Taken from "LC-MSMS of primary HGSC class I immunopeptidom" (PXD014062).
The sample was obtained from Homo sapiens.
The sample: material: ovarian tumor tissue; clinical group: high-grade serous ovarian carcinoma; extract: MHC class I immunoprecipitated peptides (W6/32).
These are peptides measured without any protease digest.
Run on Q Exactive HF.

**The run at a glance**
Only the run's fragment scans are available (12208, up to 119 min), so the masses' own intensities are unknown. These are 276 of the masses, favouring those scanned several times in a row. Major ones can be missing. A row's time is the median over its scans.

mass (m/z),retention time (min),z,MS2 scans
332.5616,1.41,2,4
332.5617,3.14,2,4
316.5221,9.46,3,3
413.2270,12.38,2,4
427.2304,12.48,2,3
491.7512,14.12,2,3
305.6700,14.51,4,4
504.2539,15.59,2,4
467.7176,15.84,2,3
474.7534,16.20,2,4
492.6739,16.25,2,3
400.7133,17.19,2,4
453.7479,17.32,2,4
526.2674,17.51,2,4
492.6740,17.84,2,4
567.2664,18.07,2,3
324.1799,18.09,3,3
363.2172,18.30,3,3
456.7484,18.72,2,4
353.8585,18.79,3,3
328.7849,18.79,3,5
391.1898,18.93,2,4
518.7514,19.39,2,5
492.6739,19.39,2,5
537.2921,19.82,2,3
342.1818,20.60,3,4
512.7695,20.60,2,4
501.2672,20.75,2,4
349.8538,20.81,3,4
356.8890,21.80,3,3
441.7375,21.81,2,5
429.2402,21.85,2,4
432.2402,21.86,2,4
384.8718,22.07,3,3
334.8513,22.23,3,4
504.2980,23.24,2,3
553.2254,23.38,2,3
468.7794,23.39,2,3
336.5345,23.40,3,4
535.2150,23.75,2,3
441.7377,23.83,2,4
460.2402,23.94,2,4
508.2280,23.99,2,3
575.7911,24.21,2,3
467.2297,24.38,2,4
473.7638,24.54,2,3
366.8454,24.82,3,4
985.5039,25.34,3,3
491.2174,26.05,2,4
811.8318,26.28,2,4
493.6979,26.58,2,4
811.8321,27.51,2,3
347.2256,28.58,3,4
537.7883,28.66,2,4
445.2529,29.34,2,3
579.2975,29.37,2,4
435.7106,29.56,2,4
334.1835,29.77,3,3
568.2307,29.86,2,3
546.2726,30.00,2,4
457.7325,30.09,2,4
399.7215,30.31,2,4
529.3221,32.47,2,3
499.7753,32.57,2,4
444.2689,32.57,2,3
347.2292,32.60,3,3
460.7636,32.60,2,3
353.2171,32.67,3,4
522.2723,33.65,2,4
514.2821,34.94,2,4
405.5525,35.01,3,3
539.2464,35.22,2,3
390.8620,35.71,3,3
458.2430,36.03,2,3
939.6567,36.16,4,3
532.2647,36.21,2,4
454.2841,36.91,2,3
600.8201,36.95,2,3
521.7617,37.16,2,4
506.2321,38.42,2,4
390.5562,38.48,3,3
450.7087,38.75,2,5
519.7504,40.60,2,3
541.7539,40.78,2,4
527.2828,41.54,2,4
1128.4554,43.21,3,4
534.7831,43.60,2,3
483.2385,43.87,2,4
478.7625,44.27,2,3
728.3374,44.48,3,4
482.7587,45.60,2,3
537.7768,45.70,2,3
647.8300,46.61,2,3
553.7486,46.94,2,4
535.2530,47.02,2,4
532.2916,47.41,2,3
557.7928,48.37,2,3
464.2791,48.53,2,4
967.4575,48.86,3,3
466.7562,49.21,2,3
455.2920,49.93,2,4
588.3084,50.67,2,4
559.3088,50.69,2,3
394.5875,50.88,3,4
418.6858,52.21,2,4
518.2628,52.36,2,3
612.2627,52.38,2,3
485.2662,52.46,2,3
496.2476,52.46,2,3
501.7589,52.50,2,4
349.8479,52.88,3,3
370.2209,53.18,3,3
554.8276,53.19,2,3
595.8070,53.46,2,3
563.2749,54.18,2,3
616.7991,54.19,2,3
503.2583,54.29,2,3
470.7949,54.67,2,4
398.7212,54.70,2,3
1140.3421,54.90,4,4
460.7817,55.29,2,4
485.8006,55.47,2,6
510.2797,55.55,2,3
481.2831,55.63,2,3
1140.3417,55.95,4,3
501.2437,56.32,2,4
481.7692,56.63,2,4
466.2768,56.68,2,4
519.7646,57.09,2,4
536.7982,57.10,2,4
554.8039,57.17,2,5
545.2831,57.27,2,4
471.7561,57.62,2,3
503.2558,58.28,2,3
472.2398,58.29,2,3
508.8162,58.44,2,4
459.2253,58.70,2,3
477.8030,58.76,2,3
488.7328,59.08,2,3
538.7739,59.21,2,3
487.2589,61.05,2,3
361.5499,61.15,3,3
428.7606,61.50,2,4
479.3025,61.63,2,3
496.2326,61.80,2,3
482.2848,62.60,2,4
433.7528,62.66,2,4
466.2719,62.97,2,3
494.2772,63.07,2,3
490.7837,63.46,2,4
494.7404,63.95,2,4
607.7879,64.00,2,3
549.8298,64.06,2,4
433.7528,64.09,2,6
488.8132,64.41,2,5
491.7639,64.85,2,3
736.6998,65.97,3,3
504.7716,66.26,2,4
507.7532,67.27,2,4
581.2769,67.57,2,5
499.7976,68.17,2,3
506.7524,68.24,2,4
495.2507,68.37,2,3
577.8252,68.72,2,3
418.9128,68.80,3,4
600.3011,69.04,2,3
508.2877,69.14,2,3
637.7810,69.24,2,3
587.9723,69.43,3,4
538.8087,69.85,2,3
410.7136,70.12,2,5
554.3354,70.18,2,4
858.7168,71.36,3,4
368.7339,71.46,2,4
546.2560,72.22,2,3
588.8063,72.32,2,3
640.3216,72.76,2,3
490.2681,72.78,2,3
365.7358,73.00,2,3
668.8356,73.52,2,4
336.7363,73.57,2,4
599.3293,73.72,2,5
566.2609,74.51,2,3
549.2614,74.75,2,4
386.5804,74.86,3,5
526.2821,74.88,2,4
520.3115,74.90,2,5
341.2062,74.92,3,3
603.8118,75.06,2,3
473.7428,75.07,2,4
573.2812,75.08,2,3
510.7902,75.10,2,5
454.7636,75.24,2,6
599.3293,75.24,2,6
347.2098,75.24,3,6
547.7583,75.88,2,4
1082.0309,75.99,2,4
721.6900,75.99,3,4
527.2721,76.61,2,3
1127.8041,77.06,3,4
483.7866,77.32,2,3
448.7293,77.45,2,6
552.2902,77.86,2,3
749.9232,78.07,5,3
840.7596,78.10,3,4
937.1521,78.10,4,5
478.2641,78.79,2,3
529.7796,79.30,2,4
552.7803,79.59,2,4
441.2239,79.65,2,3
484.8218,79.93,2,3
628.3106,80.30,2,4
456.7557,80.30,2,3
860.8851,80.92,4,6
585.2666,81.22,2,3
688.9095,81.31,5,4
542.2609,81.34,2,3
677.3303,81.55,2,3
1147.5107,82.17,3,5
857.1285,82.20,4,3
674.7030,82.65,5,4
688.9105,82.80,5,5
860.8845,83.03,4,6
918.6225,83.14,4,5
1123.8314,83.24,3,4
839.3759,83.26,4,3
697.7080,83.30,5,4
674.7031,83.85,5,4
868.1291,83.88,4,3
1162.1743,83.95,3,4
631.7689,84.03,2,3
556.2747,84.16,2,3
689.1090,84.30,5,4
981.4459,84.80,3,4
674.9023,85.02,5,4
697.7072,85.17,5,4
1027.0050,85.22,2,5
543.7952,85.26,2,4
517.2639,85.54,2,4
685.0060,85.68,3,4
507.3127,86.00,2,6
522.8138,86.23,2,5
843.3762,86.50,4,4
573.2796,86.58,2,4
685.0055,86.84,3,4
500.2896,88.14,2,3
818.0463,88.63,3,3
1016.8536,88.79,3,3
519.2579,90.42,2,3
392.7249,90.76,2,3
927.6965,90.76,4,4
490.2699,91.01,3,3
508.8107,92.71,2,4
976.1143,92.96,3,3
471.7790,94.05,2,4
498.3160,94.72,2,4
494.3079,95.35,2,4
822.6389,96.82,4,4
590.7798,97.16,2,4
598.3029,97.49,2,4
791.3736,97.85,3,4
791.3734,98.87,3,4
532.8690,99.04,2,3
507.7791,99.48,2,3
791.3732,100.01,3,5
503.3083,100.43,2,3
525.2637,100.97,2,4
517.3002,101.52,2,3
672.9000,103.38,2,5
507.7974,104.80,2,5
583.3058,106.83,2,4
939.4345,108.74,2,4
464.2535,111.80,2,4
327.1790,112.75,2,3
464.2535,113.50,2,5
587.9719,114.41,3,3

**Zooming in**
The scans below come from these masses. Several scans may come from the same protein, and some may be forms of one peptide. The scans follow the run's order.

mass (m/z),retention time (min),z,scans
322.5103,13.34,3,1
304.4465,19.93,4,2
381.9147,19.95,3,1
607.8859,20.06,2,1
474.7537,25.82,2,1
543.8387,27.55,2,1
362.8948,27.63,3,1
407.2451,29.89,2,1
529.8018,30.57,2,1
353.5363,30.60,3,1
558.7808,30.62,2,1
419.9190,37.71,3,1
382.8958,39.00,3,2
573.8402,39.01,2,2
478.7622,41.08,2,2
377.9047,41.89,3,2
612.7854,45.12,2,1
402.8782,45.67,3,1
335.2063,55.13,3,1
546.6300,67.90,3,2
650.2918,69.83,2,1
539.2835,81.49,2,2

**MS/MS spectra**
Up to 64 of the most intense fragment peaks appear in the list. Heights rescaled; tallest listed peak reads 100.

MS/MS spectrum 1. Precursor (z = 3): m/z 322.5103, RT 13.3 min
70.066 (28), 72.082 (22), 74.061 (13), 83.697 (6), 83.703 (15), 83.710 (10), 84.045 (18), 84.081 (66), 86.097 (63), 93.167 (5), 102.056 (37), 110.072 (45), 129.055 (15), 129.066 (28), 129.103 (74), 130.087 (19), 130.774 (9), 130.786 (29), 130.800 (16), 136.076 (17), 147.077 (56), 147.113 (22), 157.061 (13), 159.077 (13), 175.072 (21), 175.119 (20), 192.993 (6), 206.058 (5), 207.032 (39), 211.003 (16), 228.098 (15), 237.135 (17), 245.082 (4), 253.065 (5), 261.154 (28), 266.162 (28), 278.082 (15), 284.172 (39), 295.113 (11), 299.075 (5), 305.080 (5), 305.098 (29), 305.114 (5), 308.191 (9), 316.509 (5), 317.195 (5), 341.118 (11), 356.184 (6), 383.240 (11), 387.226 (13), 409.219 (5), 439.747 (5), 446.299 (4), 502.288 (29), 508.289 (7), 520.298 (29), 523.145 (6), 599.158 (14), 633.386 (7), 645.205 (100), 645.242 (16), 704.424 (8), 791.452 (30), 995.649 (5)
Peptide candidates: {"SSSALHVHK": "secure"}
Protein: Zinc finger protein 417 (ZNF417, Q8TAU3) (or a close relative)
Ions assigned: immonium V 72.082 | y1(2+) 74.061 | immonium K-NH3 84.081 | immonium L/I 86.097 | immonium H 110.072 | y1-H2O 129.103 | y1-NH3 130.087 | a2 147.077 | y1 147.113 | b2-H2O 157.061 | b2 175.072 | y2-H2O 266.162 | y2 284.172 | parent-H2O(3+) 316.509 | y5(2+) 317.195 | y3 383.240 | y7-H2O(2+) 387.226 | SALH internal 409.219 | y8(2+) 439.747 | y4-H2O 502.288 | y4 520.298 | y5 633.386 | y6 704.424 | y7 791.452

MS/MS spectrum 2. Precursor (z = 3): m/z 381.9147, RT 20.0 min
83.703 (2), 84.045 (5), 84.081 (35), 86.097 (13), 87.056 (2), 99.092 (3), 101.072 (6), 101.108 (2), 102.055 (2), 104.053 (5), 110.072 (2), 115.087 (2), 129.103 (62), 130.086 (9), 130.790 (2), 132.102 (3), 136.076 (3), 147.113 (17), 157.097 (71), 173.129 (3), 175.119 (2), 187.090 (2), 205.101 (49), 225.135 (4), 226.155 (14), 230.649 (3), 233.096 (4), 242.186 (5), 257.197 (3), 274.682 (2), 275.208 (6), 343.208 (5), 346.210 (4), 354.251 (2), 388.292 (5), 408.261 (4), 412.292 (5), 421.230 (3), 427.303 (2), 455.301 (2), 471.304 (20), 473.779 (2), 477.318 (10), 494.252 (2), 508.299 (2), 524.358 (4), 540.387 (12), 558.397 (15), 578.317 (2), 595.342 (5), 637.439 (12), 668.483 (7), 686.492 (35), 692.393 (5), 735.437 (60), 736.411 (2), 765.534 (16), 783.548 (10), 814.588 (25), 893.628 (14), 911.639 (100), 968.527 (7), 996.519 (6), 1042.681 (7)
Peptide candidates: {"TMPKKGILKK": "secure"}
Protein: NUAK family SNF1-like kinase 1 (NUAK1, O60285)
Ions assigned: immonium K-NH3 84.081 | immonium L/I 86.097 | immonium K 101.108 | immonium M 104.053 | y1-H2O 129.103 | y1-NH3 130.086 | y1 147.113 | a2 205.101 | b2 233.096 | y2-H2O 257.197 | y2 275.208 | PKK internal 354.251 | y3 388.292 | KGIL internal 412.292 | KKGI internal 427.303 | PKKGI internal 524.358 | y5 558.397 | PKKGIL internal 637.439 | y6 686.492 | y7 814.588 | y8 911.639 | y9 1042.681

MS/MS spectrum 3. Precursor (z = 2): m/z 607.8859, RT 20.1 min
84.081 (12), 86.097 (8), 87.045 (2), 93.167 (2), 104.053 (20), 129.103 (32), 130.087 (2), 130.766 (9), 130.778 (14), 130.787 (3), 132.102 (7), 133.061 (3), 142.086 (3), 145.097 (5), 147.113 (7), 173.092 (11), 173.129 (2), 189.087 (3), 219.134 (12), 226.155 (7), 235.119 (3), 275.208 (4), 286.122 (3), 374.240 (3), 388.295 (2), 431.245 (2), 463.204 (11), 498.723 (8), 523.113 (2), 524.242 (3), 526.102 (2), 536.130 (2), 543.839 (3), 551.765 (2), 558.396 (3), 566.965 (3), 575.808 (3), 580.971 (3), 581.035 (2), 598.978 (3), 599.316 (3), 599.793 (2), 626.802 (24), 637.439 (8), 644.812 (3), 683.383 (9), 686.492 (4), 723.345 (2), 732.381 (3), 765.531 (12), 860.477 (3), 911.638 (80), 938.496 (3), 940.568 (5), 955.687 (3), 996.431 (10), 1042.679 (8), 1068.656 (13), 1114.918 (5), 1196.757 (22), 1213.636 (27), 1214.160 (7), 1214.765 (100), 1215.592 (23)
Relative to scan 2, the neutral mass is about 71.03 Da heavier. Recurring here: that scan's y1, y2, y3, y5, y6, y8 and y9.
Peptide candidates: {"ATMPKKGILKK": "secure"}
Protein: NUAK family SNF1-like kinase 1 (NUAK1, O60285)
Ions assigned: immonium K-NH3 84.081 | immonium L/I 86.097 | immonium M 104.053 | y1-H2O 129.103 | y1-NH3 130.087 | a2 145.097 | y1 147.113 | b2 173.092 | y2 275.208 | b3-H2O 286.122 | y3 388.295 | y5 558.396 | PKKGIL internal 637.439 | y6 686.492 | y8 911.638 | b9 940.568 | y9 1042.679 | b10 1068.656 | parent 1214.765

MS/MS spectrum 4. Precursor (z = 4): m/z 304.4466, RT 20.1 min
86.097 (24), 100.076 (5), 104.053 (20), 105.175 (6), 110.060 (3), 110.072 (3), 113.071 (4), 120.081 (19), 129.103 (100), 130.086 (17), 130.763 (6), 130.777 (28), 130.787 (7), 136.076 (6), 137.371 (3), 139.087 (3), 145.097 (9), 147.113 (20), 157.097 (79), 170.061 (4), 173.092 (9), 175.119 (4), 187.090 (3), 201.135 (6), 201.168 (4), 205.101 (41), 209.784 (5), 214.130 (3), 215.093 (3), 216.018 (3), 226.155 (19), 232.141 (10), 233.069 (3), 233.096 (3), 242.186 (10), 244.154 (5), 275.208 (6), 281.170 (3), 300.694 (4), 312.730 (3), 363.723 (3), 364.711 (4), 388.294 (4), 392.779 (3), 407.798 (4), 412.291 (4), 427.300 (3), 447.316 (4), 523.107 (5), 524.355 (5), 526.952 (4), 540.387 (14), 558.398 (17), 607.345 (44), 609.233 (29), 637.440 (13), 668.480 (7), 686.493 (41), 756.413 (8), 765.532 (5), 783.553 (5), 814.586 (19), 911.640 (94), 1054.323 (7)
The same neutral mass as scan 3, in a different charge state and at about the same time. The peaks in common include that scan's b2, y1, y2, y3, y5, y6 and y8.
Peptide candidates: {"ATMPKKGILKK": "secure"}
Protein: NUAK family SNF1-like kinase 1 (NUAK1, O60285)
Ions assigned: immonium L/I 86.097 | immonium M 104.053 | y1-H2O 129.103 | y1-NH3 130.086 | a2 145.097 | y1 147.113 | b2 173.092 | y2 275.208 | y3 388.294 | y7(2+) 407.798 | KGIL internal 412.291 | KKGI internal 427.300 | PKKGI internal 524.355 | y5 558.398 | PKKGIL internal 637.440 | y6 686.493 | y7 814.586 | y8 911.640

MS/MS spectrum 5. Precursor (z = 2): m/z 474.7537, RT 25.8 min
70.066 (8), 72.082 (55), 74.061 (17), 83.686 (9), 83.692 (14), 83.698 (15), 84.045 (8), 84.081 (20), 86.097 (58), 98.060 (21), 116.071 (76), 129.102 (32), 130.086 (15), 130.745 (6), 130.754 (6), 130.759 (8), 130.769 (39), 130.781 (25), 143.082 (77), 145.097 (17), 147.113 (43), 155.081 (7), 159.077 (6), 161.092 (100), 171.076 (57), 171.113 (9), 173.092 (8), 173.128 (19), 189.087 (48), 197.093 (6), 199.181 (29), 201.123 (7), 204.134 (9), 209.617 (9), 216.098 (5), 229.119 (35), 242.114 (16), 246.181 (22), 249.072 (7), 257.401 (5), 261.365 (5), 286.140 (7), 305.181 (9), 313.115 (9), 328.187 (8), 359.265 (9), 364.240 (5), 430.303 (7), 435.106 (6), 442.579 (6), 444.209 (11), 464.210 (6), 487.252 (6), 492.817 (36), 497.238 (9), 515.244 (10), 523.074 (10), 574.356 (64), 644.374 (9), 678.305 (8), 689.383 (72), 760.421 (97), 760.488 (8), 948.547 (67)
Peptide candidates: {"STADGSALVK": "secure"}
Protein: Exosome complex component RRP43 (EXOSC8, Q96B26)
Ions assigned: immonium V 72.082 | immonium T 74.061 | immonium K-NH3 84.081 | immonium L/I 86.097 | y1-H2O 129.102 | y1-NH3 130.086 | TA-CO internal 145.097 | y1 147.113 | TA-H2O internal 155.081 | SA internal 159.077 | a2 161.092 | b2-H2O 171.076 | TA internal 173.092 | b2 189.087 | GSA internal 216.098 | b3-H2O 242.114 | y2 246.181 | y3 359.265 | y4 430.303 | y6 574.356 | y7 689.383 | y8 760.421

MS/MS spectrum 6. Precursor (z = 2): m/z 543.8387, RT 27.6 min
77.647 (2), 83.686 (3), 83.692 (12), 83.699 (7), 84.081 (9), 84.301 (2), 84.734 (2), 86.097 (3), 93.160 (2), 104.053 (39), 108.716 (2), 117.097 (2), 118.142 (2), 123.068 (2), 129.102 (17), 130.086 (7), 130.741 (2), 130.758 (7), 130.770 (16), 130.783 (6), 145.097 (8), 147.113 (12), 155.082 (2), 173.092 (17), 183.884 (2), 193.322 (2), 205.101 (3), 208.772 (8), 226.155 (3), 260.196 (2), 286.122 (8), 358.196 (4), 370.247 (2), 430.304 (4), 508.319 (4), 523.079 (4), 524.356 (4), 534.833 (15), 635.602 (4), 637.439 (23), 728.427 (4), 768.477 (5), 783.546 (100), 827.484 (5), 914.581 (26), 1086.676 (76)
Against scan 3, this peptide measures about 128.09 Da lighter. Recurring here: that scan's b2 and y1. Moved by the same mass: that scan's y3 to 260.196 (y2 here), y5 to 430.304 (y4 here), y8 to 783.546 (y7 here), y9 to 914.581 (y8 here).
Peptide candidates: {"ATMPKKGILK": "secure"}
Protein: NUAK family SNF1-like kinase 1 (NUAK1, O60285)
Ions assigned: immonium K-NH3 84.081 | immonium L/I 86.097 | immonium M 104.053 | y1-H2O 129.102 | y1-NH3 130.086 | a2 145.097 | y1 147.113 | b2-H2O 155.082 | b2 173.092 | PK internal 226.155 | y2 260.196 | b3-H2O 286.122 | y4 430.304 | y9(2+) 508.319 | PKKGI internal 524.356 | parent-H2O(2+) 534.833 | PKKGIL internal 637.439 | y7 783.546 | b8 827.484 | y8 914.581 | parent 1086.676

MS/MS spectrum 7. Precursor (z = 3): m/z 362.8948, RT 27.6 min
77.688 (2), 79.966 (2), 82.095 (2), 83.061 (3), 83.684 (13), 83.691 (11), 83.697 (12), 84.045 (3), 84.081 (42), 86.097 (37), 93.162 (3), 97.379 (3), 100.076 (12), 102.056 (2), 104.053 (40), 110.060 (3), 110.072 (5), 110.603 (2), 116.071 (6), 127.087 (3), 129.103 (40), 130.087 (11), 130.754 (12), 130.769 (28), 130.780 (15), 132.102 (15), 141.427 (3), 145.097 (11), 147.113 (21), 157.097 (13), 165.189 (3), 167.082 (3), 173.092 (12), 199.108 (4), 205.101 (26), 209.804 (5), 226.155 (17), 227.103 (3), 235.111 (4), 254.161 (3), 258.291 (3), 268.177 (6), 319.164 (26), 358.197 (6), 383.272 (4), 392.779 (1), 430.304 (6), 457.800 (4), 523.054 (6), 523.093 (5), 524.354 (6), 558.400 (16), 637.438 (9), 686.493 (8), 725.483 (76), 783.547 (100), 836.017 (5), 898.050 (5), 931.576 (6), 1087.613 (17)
The same neutral mass as scan 6, in a different charge state and at about the same time. Shared peaks include that scan's b2, y1, y4 and y7.
Peptide candidates: {"ATMPKKGILK": "secure"}
Protein: NUAK family SNF1-like kinase 1 (NUAK1, O60285)
Ions assigned: immonium K-NH3 84.081 | immonium L/I 86.097 | immonium M 104.053 | y1-H2O 129.103 | y1-NH3 130.087 | a2 145.097 | y1 147.113 | b2 173.092 | y4 430.304 | y8(2+) 457.800 | PKKGI internal 524.354 | y5 558.400 | PKKGIL internal 637.438 | y6 686.493 | y7 783.547

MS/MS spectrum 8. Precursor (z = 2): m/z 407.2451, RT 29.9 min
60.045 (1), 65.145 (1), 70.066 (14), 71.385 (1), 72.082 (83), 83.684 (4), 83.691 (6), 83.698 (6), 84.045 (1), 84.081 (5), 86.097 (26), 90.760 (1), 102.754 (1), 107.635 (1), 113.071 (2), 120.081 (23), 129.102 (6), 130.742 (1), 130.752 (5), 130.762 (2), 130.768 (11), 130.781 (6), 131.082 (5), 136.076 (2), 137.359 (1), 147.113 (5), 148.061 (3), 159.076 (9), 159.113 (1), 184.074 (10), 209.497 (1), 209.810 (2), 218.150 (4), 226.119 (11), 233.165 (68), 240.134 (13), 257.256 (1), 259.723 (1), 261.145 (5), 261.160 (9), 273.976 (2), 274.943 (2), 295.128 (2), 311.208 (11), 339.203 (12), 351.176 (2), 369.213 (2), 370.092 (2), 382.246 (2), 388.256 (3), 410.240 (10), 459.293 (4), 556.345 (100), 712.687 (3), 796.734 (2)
Peptide candidates: {"ASVPAGIAK": "secure"}
Protein: Matrix-remodeling-associated protein 5 (MXRA5, Q9NR99)
Ions assigned: immonium S 60.045 | immonium P 70.066 | immonium V 72.082 | immonium K-NH3 84.081 | immonium L/I 86.097 | y1-H2O 129.102 | a2 131.082 | y1 147.113 | b2 159.076 | y2 218.150 | PAG internal 226.119 | b3-H2O 240.134 | PAGI internal 339.203 | y4 388.256 | PAGIA internal 410.240 | y5 459.293 | y6 556.345

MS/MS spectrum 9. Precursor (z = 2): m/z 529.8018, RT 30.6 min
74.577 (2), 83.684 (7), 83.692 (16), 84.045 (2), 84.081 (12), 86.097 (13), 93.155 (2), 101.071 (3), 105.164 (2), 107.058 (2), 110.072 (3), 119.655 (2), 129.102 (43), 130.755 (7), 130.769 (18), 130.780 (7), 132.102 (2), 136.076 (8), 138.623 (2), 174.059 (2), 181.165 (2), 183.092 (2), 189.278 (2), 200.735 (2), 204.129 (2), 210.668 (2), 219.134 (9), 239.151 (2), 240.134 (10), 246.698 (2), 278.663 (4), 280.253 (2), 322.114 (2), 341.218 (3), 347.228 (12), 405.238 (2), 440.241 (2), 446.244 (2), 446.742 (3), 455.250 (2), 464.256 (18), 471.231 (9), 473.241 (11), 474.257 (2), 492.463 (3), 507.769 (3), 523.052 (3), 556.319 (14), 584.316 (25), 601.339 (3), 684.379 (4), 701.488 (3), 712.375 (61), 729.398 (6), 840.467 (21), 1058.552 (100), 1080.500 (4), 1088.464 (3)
Peptide candidates: {"ARENIQKSL": "secure"}
Protein: Elongation factor 1-delta (EEF1D, P29692)
Ions assigned: immonium E-H2O 84.045 | immonium K-NH3 84.081 | immonium L/I 86.097 | immonium Q 101.071 | y1 132.102 | y2 219.134 | y3 347.228 | b8-H2O(2+) 455.250 | b8(2+) 464.256 | b4 471.231 | a5 556.319 | b5 584.316 | a6 684.379 | b6 712.375 | b7 840.467

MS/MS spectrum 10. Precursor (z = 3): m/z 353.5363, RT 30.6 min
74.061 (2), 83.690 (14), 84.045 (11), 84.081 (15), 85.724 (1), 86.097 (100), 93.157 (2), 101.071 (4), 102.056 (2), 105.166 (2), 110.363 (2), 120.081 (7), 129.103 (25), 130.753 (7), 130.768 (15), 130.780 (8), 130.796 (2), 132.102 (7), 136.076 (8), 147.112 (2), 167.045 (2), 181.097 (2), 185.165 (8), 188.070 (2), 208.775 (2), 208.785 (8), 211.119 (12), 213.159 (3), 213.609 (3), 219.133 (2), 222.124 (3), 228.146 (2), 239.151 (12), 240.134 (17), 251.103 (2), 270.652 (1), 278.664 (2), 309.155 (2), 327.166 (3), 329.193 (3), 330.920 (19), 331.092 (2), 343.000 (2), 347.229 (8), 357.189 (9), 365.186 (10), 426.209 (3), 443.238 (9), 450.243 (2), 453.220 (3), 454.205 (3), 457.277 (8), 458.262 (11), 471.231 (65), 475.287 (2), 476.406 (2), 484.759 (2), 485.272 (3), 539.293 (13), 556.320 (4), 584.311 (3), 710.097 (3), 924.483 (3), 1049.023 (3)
Same neutral mass as scan 9, in a different charge state and at about the same time. Recurring here: scan 9's b4, b5, y1, y2 and y3.
Peptide candidates: {"ARENIQKSL": "secure"}
Protein: Elongation factor 1-delta (EEF1D, P29692)
Ions assigned: immonium E-H2O 84.045 | immonium K-NH3 84.081 | immonium L/I 86.097 | immonium Q 101.071 | immonium E 102.056 | y1 132.102 | b2-NH3 211.119 | y2 219.133 | b2 228.146 | a3 329.193 | y3 347.229 | b3 357.189 | a4 443.238 | b4-H2O 453.220 | b4-NH3 454.205 | y4-H2O 457.277 | y4-NH3 458.262 | b4 471.231 | y4 475.287 | y8-H2O(2+) 485.272 | a5 556.320 | b5 584.311

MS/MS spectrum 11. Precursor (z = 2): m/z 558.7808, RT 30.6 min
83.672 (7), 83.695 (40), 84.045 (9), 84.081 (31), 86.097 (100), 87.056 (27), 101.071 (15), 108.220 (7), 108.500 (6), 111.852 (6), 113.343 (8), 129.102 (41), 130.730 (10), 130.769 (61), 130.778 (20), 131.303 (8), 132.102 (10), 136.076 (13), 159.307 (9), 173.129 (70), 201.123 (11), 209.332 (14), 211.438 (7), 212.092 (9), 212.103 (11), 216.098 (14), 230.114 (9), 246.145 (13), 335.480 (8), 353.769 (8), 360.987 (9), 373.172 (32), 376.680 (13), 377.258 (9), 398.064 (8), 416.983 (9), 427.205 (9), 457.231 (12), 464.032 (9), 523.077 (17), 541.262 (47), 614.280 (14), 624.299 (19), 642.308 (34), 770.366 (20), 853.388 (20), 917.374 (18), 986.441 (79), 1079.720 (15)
Peptide candidates: {"KEDPATQTNL": "secure"}
Protein: Putative divalent cation/proton antiporter TMEM165 (TMEM165, Q9HC07)
Ions assigned: immonium E-H2O 84.045 | immonium K-NH3 84.081 | immonium L/I 86.097 | immonium N 87.056 | immonium Q 101.071 | y1 132.102 | y2 246.145 | b3 373.172 | b7-H2O(2+) 376.680 | b8-H2O(2+) 427.205 | b5 541.262 | b6-H2O 624.299 | b6 642.308 | b7 770.366

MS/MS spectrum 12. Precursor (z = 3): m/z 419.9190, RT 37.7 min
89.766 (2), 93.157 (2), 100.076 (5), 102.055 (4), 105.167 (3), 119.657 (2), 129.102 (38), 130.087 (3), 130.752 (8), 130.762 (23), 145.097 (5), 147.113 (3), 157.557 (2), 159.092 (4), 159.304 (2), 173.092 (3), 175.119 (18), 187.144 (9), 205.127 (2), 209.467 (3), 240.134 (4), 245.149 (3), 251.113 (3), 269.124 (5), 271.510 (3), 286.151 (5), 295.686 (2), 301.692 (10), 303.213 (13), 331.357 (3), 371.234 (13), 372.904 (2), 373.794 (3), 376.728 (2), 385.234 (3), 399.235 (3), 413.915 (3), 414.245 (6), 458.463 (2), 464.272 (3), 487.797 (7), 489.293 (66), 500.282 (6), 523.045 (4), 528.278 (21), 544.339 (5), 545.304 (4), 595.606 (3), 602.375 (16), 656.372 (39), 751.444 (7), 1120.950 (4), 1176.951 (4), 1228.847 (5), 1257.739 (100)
Peptide candidates: {"ERIEKLWKR": "secure"}
Protein: Protein ELYS (AHCTF1, Q8WYP5)
Ions assigned: a1 102.055 | immonium W 159.092 | y1 175.119 | y3(2+) 245.149 | b2-NH3 269.124 | b2 286.151 | y4(2+) 301.692 | y2 303.213 | b6(2+) 385.234 | b3 399.235 | parent-H2O(3+) 413.915 | parent-NH3(3+) 414.245 | y3 489.293 | a4 500.282 | b4 528.278 | y4 602.375 | b5 656.372 | b6-H2O 751.444 | parent 1257.739

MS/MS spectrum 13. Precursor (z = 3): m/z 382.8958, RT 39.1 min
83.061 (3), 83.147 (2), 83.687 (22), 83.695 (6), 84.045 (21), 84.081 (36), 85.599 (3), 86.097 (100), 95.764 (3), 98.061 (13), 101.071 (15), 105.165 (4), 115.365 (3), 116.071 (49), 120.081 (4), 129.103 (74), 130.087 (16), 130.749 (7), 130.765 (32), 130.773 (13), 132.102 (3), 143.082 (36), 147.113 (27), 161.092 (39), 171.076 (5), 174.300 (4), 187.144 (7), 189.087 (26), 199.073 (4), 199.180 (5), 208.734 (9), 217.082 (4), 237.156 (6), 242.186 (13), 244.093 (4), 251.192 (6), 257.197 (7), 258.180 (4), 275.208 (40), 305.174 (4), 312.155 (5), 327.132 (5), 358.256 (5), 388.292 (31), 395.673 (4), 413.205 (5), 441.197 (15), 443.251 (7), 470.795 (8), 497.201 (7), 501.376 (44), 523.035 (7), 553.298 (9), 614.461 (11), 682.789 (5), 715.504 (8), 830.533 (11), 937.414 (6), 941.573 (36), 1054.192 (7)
Peptide candidates: {"STQDTLLIKK": "secure"}
Protein: Matrix-remodeling-associated protein 5 (MXRA5, Q9NR99)
Ions assigned: immonium Q-NH3 84.045 | immonium K-NH3 84.081 | immonium L/I 86.097 | immonium Q 101.071 | y1-H2O 129.103 | y1-NH3 130.087 | y1 147.113 | a2 161.092 | b2-H2O 171.076 | b2 189.087 | DT-H2O internal 199.073 | DT internal 217.082 | IK internal 242.186 | QD internal 244.093 | y4(2+) 251.192 | y2-H2O 257.197 | y2-NH3 258.180 | y2 275.208 | y6(2+) 358.256 | y3 388.292 | DTLL internal 443.251 | y8-H2O(2+) 470.795 | y4 501.376 | y5 614.461 | y6 715.504 | y7 830.533 | y8-NH3 941.573

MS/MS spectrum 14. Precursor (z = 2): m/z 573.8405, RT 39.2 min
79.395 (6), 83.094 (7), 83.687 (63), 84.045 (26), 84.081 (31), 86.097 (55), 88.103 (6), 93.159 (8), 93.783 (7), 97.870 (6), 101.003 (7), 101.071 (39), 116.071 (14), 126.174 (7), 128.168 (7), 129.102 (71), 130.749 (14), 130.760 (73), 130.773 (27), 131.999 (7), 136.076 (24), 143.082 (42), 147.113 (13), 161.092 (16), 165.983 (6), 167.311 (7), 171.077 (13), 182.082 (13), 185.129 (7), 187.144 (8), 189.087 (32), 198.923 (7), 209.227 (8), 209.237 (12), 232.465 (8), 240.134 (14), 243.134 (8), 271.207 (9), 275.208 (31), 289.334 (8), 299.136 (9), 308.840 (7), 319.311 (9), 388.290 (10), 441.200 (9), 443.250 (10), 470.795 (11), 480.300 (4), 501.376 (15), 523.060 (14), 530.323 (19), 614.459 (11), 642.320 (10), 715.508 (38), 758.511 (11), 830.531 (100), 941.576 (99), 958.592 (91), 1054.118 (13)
The same neutral mass as scan 13, in a different charge state and at about the same time. The peaks in common include scan 13's b2, y1, y2, y3, y4, y5, y6 and y7.
Peptide candidates: {"STQDTLLIKK": "secure"}
Protein: Matrix-remodeling-associated protein 5 (MXRA5, Q9NR99)
Ions assigned: immonium Q-NH3 84.045 | immonium K-NH3 84.081 | immonium L/I 86.097 | immonium Q 101.071 | y1-H2O 129.102 | y1 147.113 | a2 161.092 | b2-H2O 171.077 | b2 189.087 | y2 275.208 | b3-H2O 299.136 | y3 388.290 | DTLL internal 443.250 | y8-H2O(2+) 470.795 | y4 501.376 | y9(2+) 530.323 | y5 614.459 | y6 715.508 | y7 830.531 | y8 958.592

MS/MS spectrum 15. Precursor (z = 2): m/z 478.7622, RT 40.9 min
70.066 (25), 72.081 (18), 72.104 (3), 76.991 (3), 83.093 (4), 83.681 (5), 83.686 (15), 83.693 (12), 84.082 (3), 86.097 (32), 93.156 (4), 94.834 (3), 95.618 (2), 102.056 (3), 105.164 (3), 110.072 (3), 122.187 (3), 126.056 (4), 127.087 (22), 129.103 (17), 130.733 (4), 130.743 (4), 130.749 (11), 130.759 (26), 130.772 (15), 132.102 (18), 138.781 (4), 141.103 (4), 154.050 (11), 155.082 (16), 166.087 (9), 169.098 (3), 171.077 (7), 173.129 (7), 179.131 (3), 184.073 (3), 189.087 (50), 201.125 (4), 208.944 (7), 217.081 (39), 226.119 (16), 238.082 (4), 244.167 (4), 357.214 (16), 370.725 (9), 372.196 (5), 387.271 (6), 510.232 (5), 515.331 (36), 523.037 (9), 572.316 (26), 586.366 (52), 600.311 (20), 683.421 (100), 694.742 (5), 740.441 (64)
Peptide candidates: {"SEGPAQRVL": "secure"}
Protein: Solute carrier family 12 member 8 (SLC12A8, A0AV02)
Ions assigned: immonium P 70.066 | immonium V 72.081 | immonium L/I 86.097 | immonium E 102.056 | GP-CO internal 127.087 | y1 132.102 | PA-CO internal 141.103 | GP internal 155.082 | PA internal 169.098 | a2 189.087 | b2 217.081 | GPA internal 226.119 | y7(2+) 370.725 | y3 387.271 | y4 515.331 | y5 586.366 | y6 683.421 | y7 740.441

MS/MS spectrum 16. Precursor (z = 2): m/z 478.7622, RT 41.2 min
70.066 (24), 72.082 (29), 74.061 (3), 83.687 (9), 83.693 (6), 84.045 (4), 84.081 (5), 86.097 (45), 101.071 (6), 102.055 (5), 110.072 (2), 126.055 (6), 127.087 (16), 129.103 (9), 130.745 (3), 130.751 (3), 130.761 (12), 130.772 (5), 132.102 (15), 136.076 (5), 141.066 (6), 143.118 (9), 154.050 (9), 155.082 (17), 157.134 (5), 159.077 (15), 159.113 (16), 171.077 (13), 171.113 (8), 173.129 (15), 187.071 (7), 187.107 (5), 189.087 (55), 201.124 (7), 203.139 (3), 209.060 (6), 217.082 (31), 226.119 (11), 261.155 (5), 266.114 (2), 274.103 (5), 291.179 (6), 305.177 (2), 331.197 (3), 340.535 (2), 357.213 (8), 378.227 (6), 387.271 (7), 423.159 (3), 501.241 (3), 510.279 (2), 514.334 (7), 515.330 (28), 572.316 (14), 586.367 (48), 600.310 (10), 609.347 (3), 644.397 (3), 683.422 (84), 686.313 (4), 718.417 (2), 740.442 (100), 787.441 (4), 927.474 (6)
The same precursor as scan 15 and at about the same time. The peaks in common include that scan's b2, y1, y3, y4, y5, y6 and y7.
Peptide candidates: {"SEGPAQRVL": "secure"}
Protein: Solute carrier family 12 member 8 (SLC12A8, A0AV02)
Ions assigned: immonium P 70.066 | immonium V 72.082 | immonium E-H2O 84.045 | immonium L/I 86.097 | immonium Q 101.071 | immonium E 102.055 | GP-CO internal 127.087 | y1 132.102 | GP internal 155.082 | EG-CO internal 159.077 | EG internal 187.071 | a2 189.087 | b2 217.082 | GPA internal 226.119 | b3 274.103 | y3 387.271 | y4 515.330 | y5 586.367 | y6 683.422 | y7 740.442

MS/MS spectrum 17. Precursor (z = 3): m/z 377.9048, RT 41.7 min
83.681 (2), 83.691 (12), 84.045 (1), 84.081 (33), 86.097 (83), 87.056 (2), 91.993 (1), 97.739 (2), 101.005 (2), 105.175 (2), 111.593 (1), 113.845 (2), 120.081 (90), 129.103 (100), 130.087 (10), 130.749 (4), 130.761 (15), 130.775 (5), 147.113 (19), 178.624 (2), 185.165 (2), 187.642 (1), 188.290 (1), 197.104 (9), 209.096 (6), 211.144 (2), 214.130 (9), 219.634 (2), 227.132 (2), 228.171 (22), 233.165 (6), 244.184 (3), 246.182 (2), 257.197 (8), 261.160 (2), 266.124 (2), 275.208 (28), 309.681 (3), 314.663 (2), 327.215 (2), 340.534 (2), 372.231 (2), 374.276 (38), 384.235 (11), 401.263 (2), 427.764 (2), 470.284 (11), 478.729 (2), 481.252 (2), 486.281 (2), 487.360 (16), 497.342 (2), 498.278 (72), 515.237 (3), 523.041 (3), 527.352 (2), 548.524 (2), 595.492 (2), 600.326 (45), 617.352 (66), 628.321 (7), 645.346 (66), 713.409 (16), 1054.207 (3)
Peptide candidates: {"GRIGNFIVKK": "secure"}
Protein: Sorbitol dehydrogenase (SORD, Q00796)
Ions assigned: immonium K-NH3 84.081 | immonium L/I 86.097 | immonium N 87.056 | immonium F 120.081 | y1-H2O 129.103 | y1-NH3 130.087 | y1 147.113 | y3(2+) 187.642 | b2-NH3 197.104 | b2 214.130 | VK internal 228.171 | FI-CO internal 233.165 | y4(2+) 244.184 | y2-H2O 257.197 | FI internal 261.160 | y2 275.208 | b6-NH3(2+) 314.663 | b3 327.215 | parent-NH3(3+) 372.231 | y3 374.276 | b4 384.235 | a5 470.284 | b5-NH3 481.252 | y4 487.360 | b5 498.278 | a6 617.352 | b6-NH3 628.321 | b6 645.346

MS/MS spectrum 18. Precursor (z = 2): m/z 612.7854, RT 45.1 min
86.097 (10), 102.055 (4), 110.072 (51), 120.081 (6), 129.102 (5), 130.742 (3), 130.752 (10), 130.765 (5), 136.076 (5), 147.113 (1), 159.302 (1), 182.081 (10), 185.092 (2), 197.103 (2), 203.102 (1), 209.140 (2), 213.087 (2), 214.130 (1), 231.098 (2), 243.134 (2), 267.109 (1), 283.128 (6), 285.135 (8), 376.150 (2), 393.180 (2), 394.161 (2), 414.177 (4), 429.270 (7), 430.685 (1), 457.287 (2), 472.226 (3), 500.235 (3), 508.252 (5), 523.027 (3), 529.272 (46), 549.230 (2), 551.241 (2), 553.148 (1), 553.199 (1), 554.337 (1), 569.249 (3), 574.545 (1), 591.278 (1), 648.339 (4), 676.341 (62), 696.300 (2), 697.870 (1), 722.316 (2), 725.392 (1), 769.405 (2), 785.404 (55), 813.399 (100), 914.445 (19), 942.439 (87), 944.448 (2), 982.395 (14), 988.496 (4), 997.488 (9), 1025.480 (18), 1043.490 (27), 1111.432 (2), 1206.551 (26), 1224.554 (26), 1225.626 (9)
Peptide candidates: {"GRISDFHETY": "secure"}
Protein: BCL-6 corepressor (BCOR, Q6W2J9)
Ions assigned: immonium L/I 86.097 | immonium E 102.055 | immonium H 110.072 | immonium F 120.081 | immonium Y 136.076 | y1 182.081 | b2-NH3 197.103 | ET-CO internal 203.102 | ET-H2O internal 213.087 | b2 214.130 | ET internal 231.098 | HE internal 267.109 | y2 283.128 | FH internal 285.135 | y3-H2O 394.161 | FHE internal 414.177 | b5 529.272 | y4 549.230 | b6 676.341 | y5 696.300 | a7 785.404 | b7 813.399 | a8 914.445 | b8 942.439 | b9-H2O 1025.480 | b9 1043.490

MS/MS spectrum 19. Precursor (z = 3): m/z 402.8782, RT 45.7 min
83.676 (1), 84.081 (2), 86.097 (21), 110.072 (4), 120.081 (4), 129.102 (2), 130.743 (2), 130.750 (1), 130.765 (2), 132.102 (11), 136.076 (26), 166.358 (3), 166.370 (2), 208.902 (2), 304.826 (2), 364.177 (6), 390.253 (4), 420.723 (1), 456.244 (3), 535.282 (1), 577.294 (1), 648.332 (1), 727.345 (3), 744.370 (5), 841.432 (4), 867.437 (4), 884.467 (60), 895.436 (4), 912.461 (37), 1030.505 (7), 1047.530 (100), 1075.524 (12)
Peptide candidates: {"HRMYRPAYL": "secure"}
Protein: COMM domain-containing protein 3 (COMMD3, Q9UBI1)
Ions assigned: immonium L/I 86.097 | immonium H 110.072 | y1 132.102 | immonium Y 136.076 | b5-NH3(2+) 364.177 | y8(2+) 535.282 | b5-NH3 727.345 | b5 744.370 | b6 841.432 | a7 884.467 | b7-NH3 895.436 | b7 912.461 | a8 1047.530 | b8 1075.524

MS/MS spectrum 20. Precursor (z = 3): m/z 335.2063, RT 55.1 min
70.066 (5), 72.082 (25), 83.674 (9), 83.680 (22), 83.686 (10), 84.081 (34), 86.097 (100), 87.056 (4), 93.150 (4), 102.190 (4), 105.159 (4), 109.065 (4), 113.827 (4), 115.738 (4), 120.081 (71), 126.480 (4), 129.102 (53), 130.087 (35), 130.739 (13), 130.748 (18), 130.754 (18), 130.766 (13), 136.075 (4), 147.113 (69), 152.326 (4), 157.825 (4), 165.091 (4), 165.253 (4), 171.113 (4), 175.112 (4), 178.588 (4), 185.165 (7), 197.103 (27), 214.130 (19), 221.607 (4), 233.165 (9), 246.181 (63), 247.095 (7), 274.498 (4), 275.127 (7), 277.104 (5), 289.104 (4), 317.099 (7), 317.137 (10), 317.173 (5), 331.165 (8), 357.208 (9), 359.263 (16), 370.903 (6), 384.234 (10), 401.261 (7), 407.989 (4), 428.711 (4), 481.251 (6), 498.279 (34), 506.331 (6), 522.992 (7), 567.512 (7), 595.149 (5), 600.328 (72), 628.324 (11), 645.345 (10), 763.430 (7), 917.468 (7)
Relative to scan 17, this peptide measures about 128.10 Da lighter. Shared peaks include that scan's b2, b4, b5, b6 and y1. Shifted by that mass: scan 17's y3 to 246.181 (y2 here), y4 to 359.263 (y3 here).
Peptide candidates: {"GRIGNFIVK": "secure"}
Protein: Sorbitol dehydrogenase (SORD, Q00796)
Ions assigned: immonium V 72.082 | immonium K-NH3 84.081 | immonium L/I 86.097 | immonium N 87.056 | immonium F 120.081 | y1-H2O 129.102 | y1-NH3 130.087 | y1 147.113 | IG internal 171.113 | b2-NH3 197.103 | b2 214.130 | y2 246.181 | y3 359.263 | b4 384.234 | b5-NH3 481.251 | b5 498.279 | y4 506.331 | b6-NH3 628.324 | b6 645.345

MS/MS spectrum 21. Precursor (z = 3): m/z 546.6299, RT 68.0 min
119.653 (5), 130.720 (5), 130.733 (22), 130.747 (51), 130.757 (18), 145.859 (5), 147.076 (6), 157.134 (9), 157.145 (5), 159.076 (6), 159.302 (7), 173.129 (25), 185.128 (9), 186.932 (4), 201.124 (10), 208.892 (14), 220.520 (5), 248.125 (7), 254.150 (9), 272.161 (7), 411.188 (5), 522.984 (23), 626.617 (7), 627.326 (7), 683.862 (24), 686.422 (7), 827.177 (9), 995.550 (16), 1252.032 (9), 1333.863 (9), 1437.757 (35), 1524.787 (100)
Peptide candidates: unidentified

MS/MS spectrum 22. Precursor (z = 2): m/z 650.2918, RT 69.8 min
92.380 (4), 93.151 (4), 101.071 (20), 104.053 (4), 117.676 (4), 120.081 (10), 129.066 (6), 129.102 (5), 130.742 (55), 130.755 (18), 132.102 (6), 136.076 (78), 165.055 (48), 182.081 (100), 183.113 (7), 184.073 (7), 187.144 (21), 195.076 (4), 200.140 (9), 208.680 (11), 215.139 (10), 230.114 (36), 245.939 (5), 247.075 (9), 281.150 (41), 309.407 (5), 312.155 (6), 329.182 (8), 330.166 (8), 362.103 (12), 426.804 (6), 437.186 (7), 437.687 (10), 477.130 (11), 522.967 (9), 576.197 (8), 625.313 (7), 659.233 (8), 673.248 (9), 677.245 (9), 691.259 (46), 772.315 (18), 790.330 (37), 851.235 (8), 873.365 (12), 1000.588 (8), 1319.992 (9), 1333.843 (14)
Peptide candidates: {"LTDMDDVTQVY": "secure"}
Protein: NUAK family SNF1-like kinase 1 (NUAK1, O60285)
Ions assigned: immonium Q 101.071 | immonium M 104.053 | immonium Y 136.076 | y1 182.081 | a2 187.144 | b2 215.139 | TQ internal 230.114 | DM internal 247.075 | y2 281.150 | b3-H2O 312.155 | VTQ internal 329.182 | b3 330.166 | DMD internal 362.103 | DMDD internal 477.130 | b6-H2O 673.248 | b6 691.259 | b7-H2O 772.315 | b7 790.330 | b8-H2O 873.365

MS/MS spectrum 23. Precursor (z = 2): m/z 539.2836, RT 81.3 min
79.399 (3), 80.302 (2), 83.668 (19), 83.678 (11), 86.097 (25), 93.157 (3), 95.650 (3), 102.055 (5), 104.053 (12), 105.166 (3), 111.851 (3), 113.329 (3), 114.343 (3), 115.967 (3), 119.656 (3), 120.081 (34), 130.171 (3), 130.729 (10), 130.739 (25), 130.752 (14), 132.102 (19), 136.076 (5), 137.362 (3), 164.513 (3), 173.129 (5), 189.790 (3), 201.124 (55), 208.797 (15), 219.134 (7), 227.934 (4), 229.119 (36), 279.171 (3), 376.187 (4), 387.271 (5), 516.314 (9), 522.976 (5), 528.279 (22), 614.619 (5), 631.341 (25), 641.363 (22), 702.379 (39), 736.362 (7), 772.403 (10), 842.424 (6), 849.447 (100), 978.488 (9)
Peptide candidates: {"VEFADEVRL": "secure"}
Protein: Fermitin family homolog 2 (FERMT2, Q96AC1)
Ions assigned: immonium L/I 86.097 | immonium E 102.055 | immonium F 120.081 | y1 132.102 | a2 201.124 | b2 229.119 | b3 376.187 | y3 387.271 | y4 516.314 | y5 631.341 | y6 702.379 | y7 849.447 | y8 978.488

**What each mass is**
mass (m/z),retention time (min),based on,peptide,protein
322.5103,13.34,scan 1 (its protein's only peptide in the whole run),SSSALHVHK,ZNF417 (or a close relative) (rests on one peptide)
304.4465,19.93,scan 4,ATMPKKGILKK,NUAK1
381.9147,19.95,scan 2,TMPKKGILKK,NUAK1
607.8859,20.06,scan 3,ATMPKKGILKK,NUAK1
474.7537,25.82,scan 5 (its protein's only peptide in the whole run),STADGSALVK,EXOSC8 (rests on one peptide)
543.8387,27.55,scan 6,ATMPKKGILK,NUAK1
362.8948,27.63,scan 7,ATMPKKGILK,NUAK1
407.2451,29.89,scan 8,ASVPAGIAK,MXRA5
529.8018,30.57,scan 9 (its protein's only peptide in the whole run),ARENIQKSL,EEF1D (rests on one peptide)
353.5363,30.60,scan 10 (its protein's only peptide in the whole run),ARENIQKSL,EEF1D (rests on one peptide)
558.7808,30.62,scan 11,KEDPATQTNL,TMEM165
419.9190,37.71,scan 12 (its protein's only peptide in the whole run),ERIEKLWKR,AHCTF1 (rests on one peptide)
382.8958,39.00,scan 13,STQDTLLIKK,MXRA5
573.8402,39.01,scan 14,STQDTLLIKK,MXRA5
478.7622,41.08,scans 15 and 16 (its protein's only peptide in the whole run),SEGPAQRVL,SLC12A8 (rests on one peptide)
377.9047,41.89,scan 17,GRIGNFIVKK,SORD
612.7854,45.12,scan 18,GRISDFHETY,BCOR
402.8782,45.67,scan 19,HRMYRPAYL,COMMD3
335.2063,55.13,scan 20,GRIGNFIVK,SORD
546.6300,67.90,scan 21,unlabelled,-
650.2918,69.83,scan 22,LTDMDDVTQVY,NUAK1
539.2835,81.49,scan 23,VEFADEVRL,FERMT2

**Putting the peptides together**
- Scans 2, 3, 4, 6, 7 and 22: 4 peptides of NUAK family SNF1-like kinase 1 (NUAK1, O60285). These scans cover residues 460-470 and 640-650 of its 661 residues.
- Scans 8, 13 and 14: 2 peptides of Matrix-remodeling-associated protein 5 (MXRA5, Q9NR99). These scans cover residues 47-55 and 1049-1058 of its 2828 residues.
- Scans 17 and 20: 2 peptides of Sorbitol dehydrogenase (SORD, Q00796). These scans cover residues 55-64 of its 357 residues.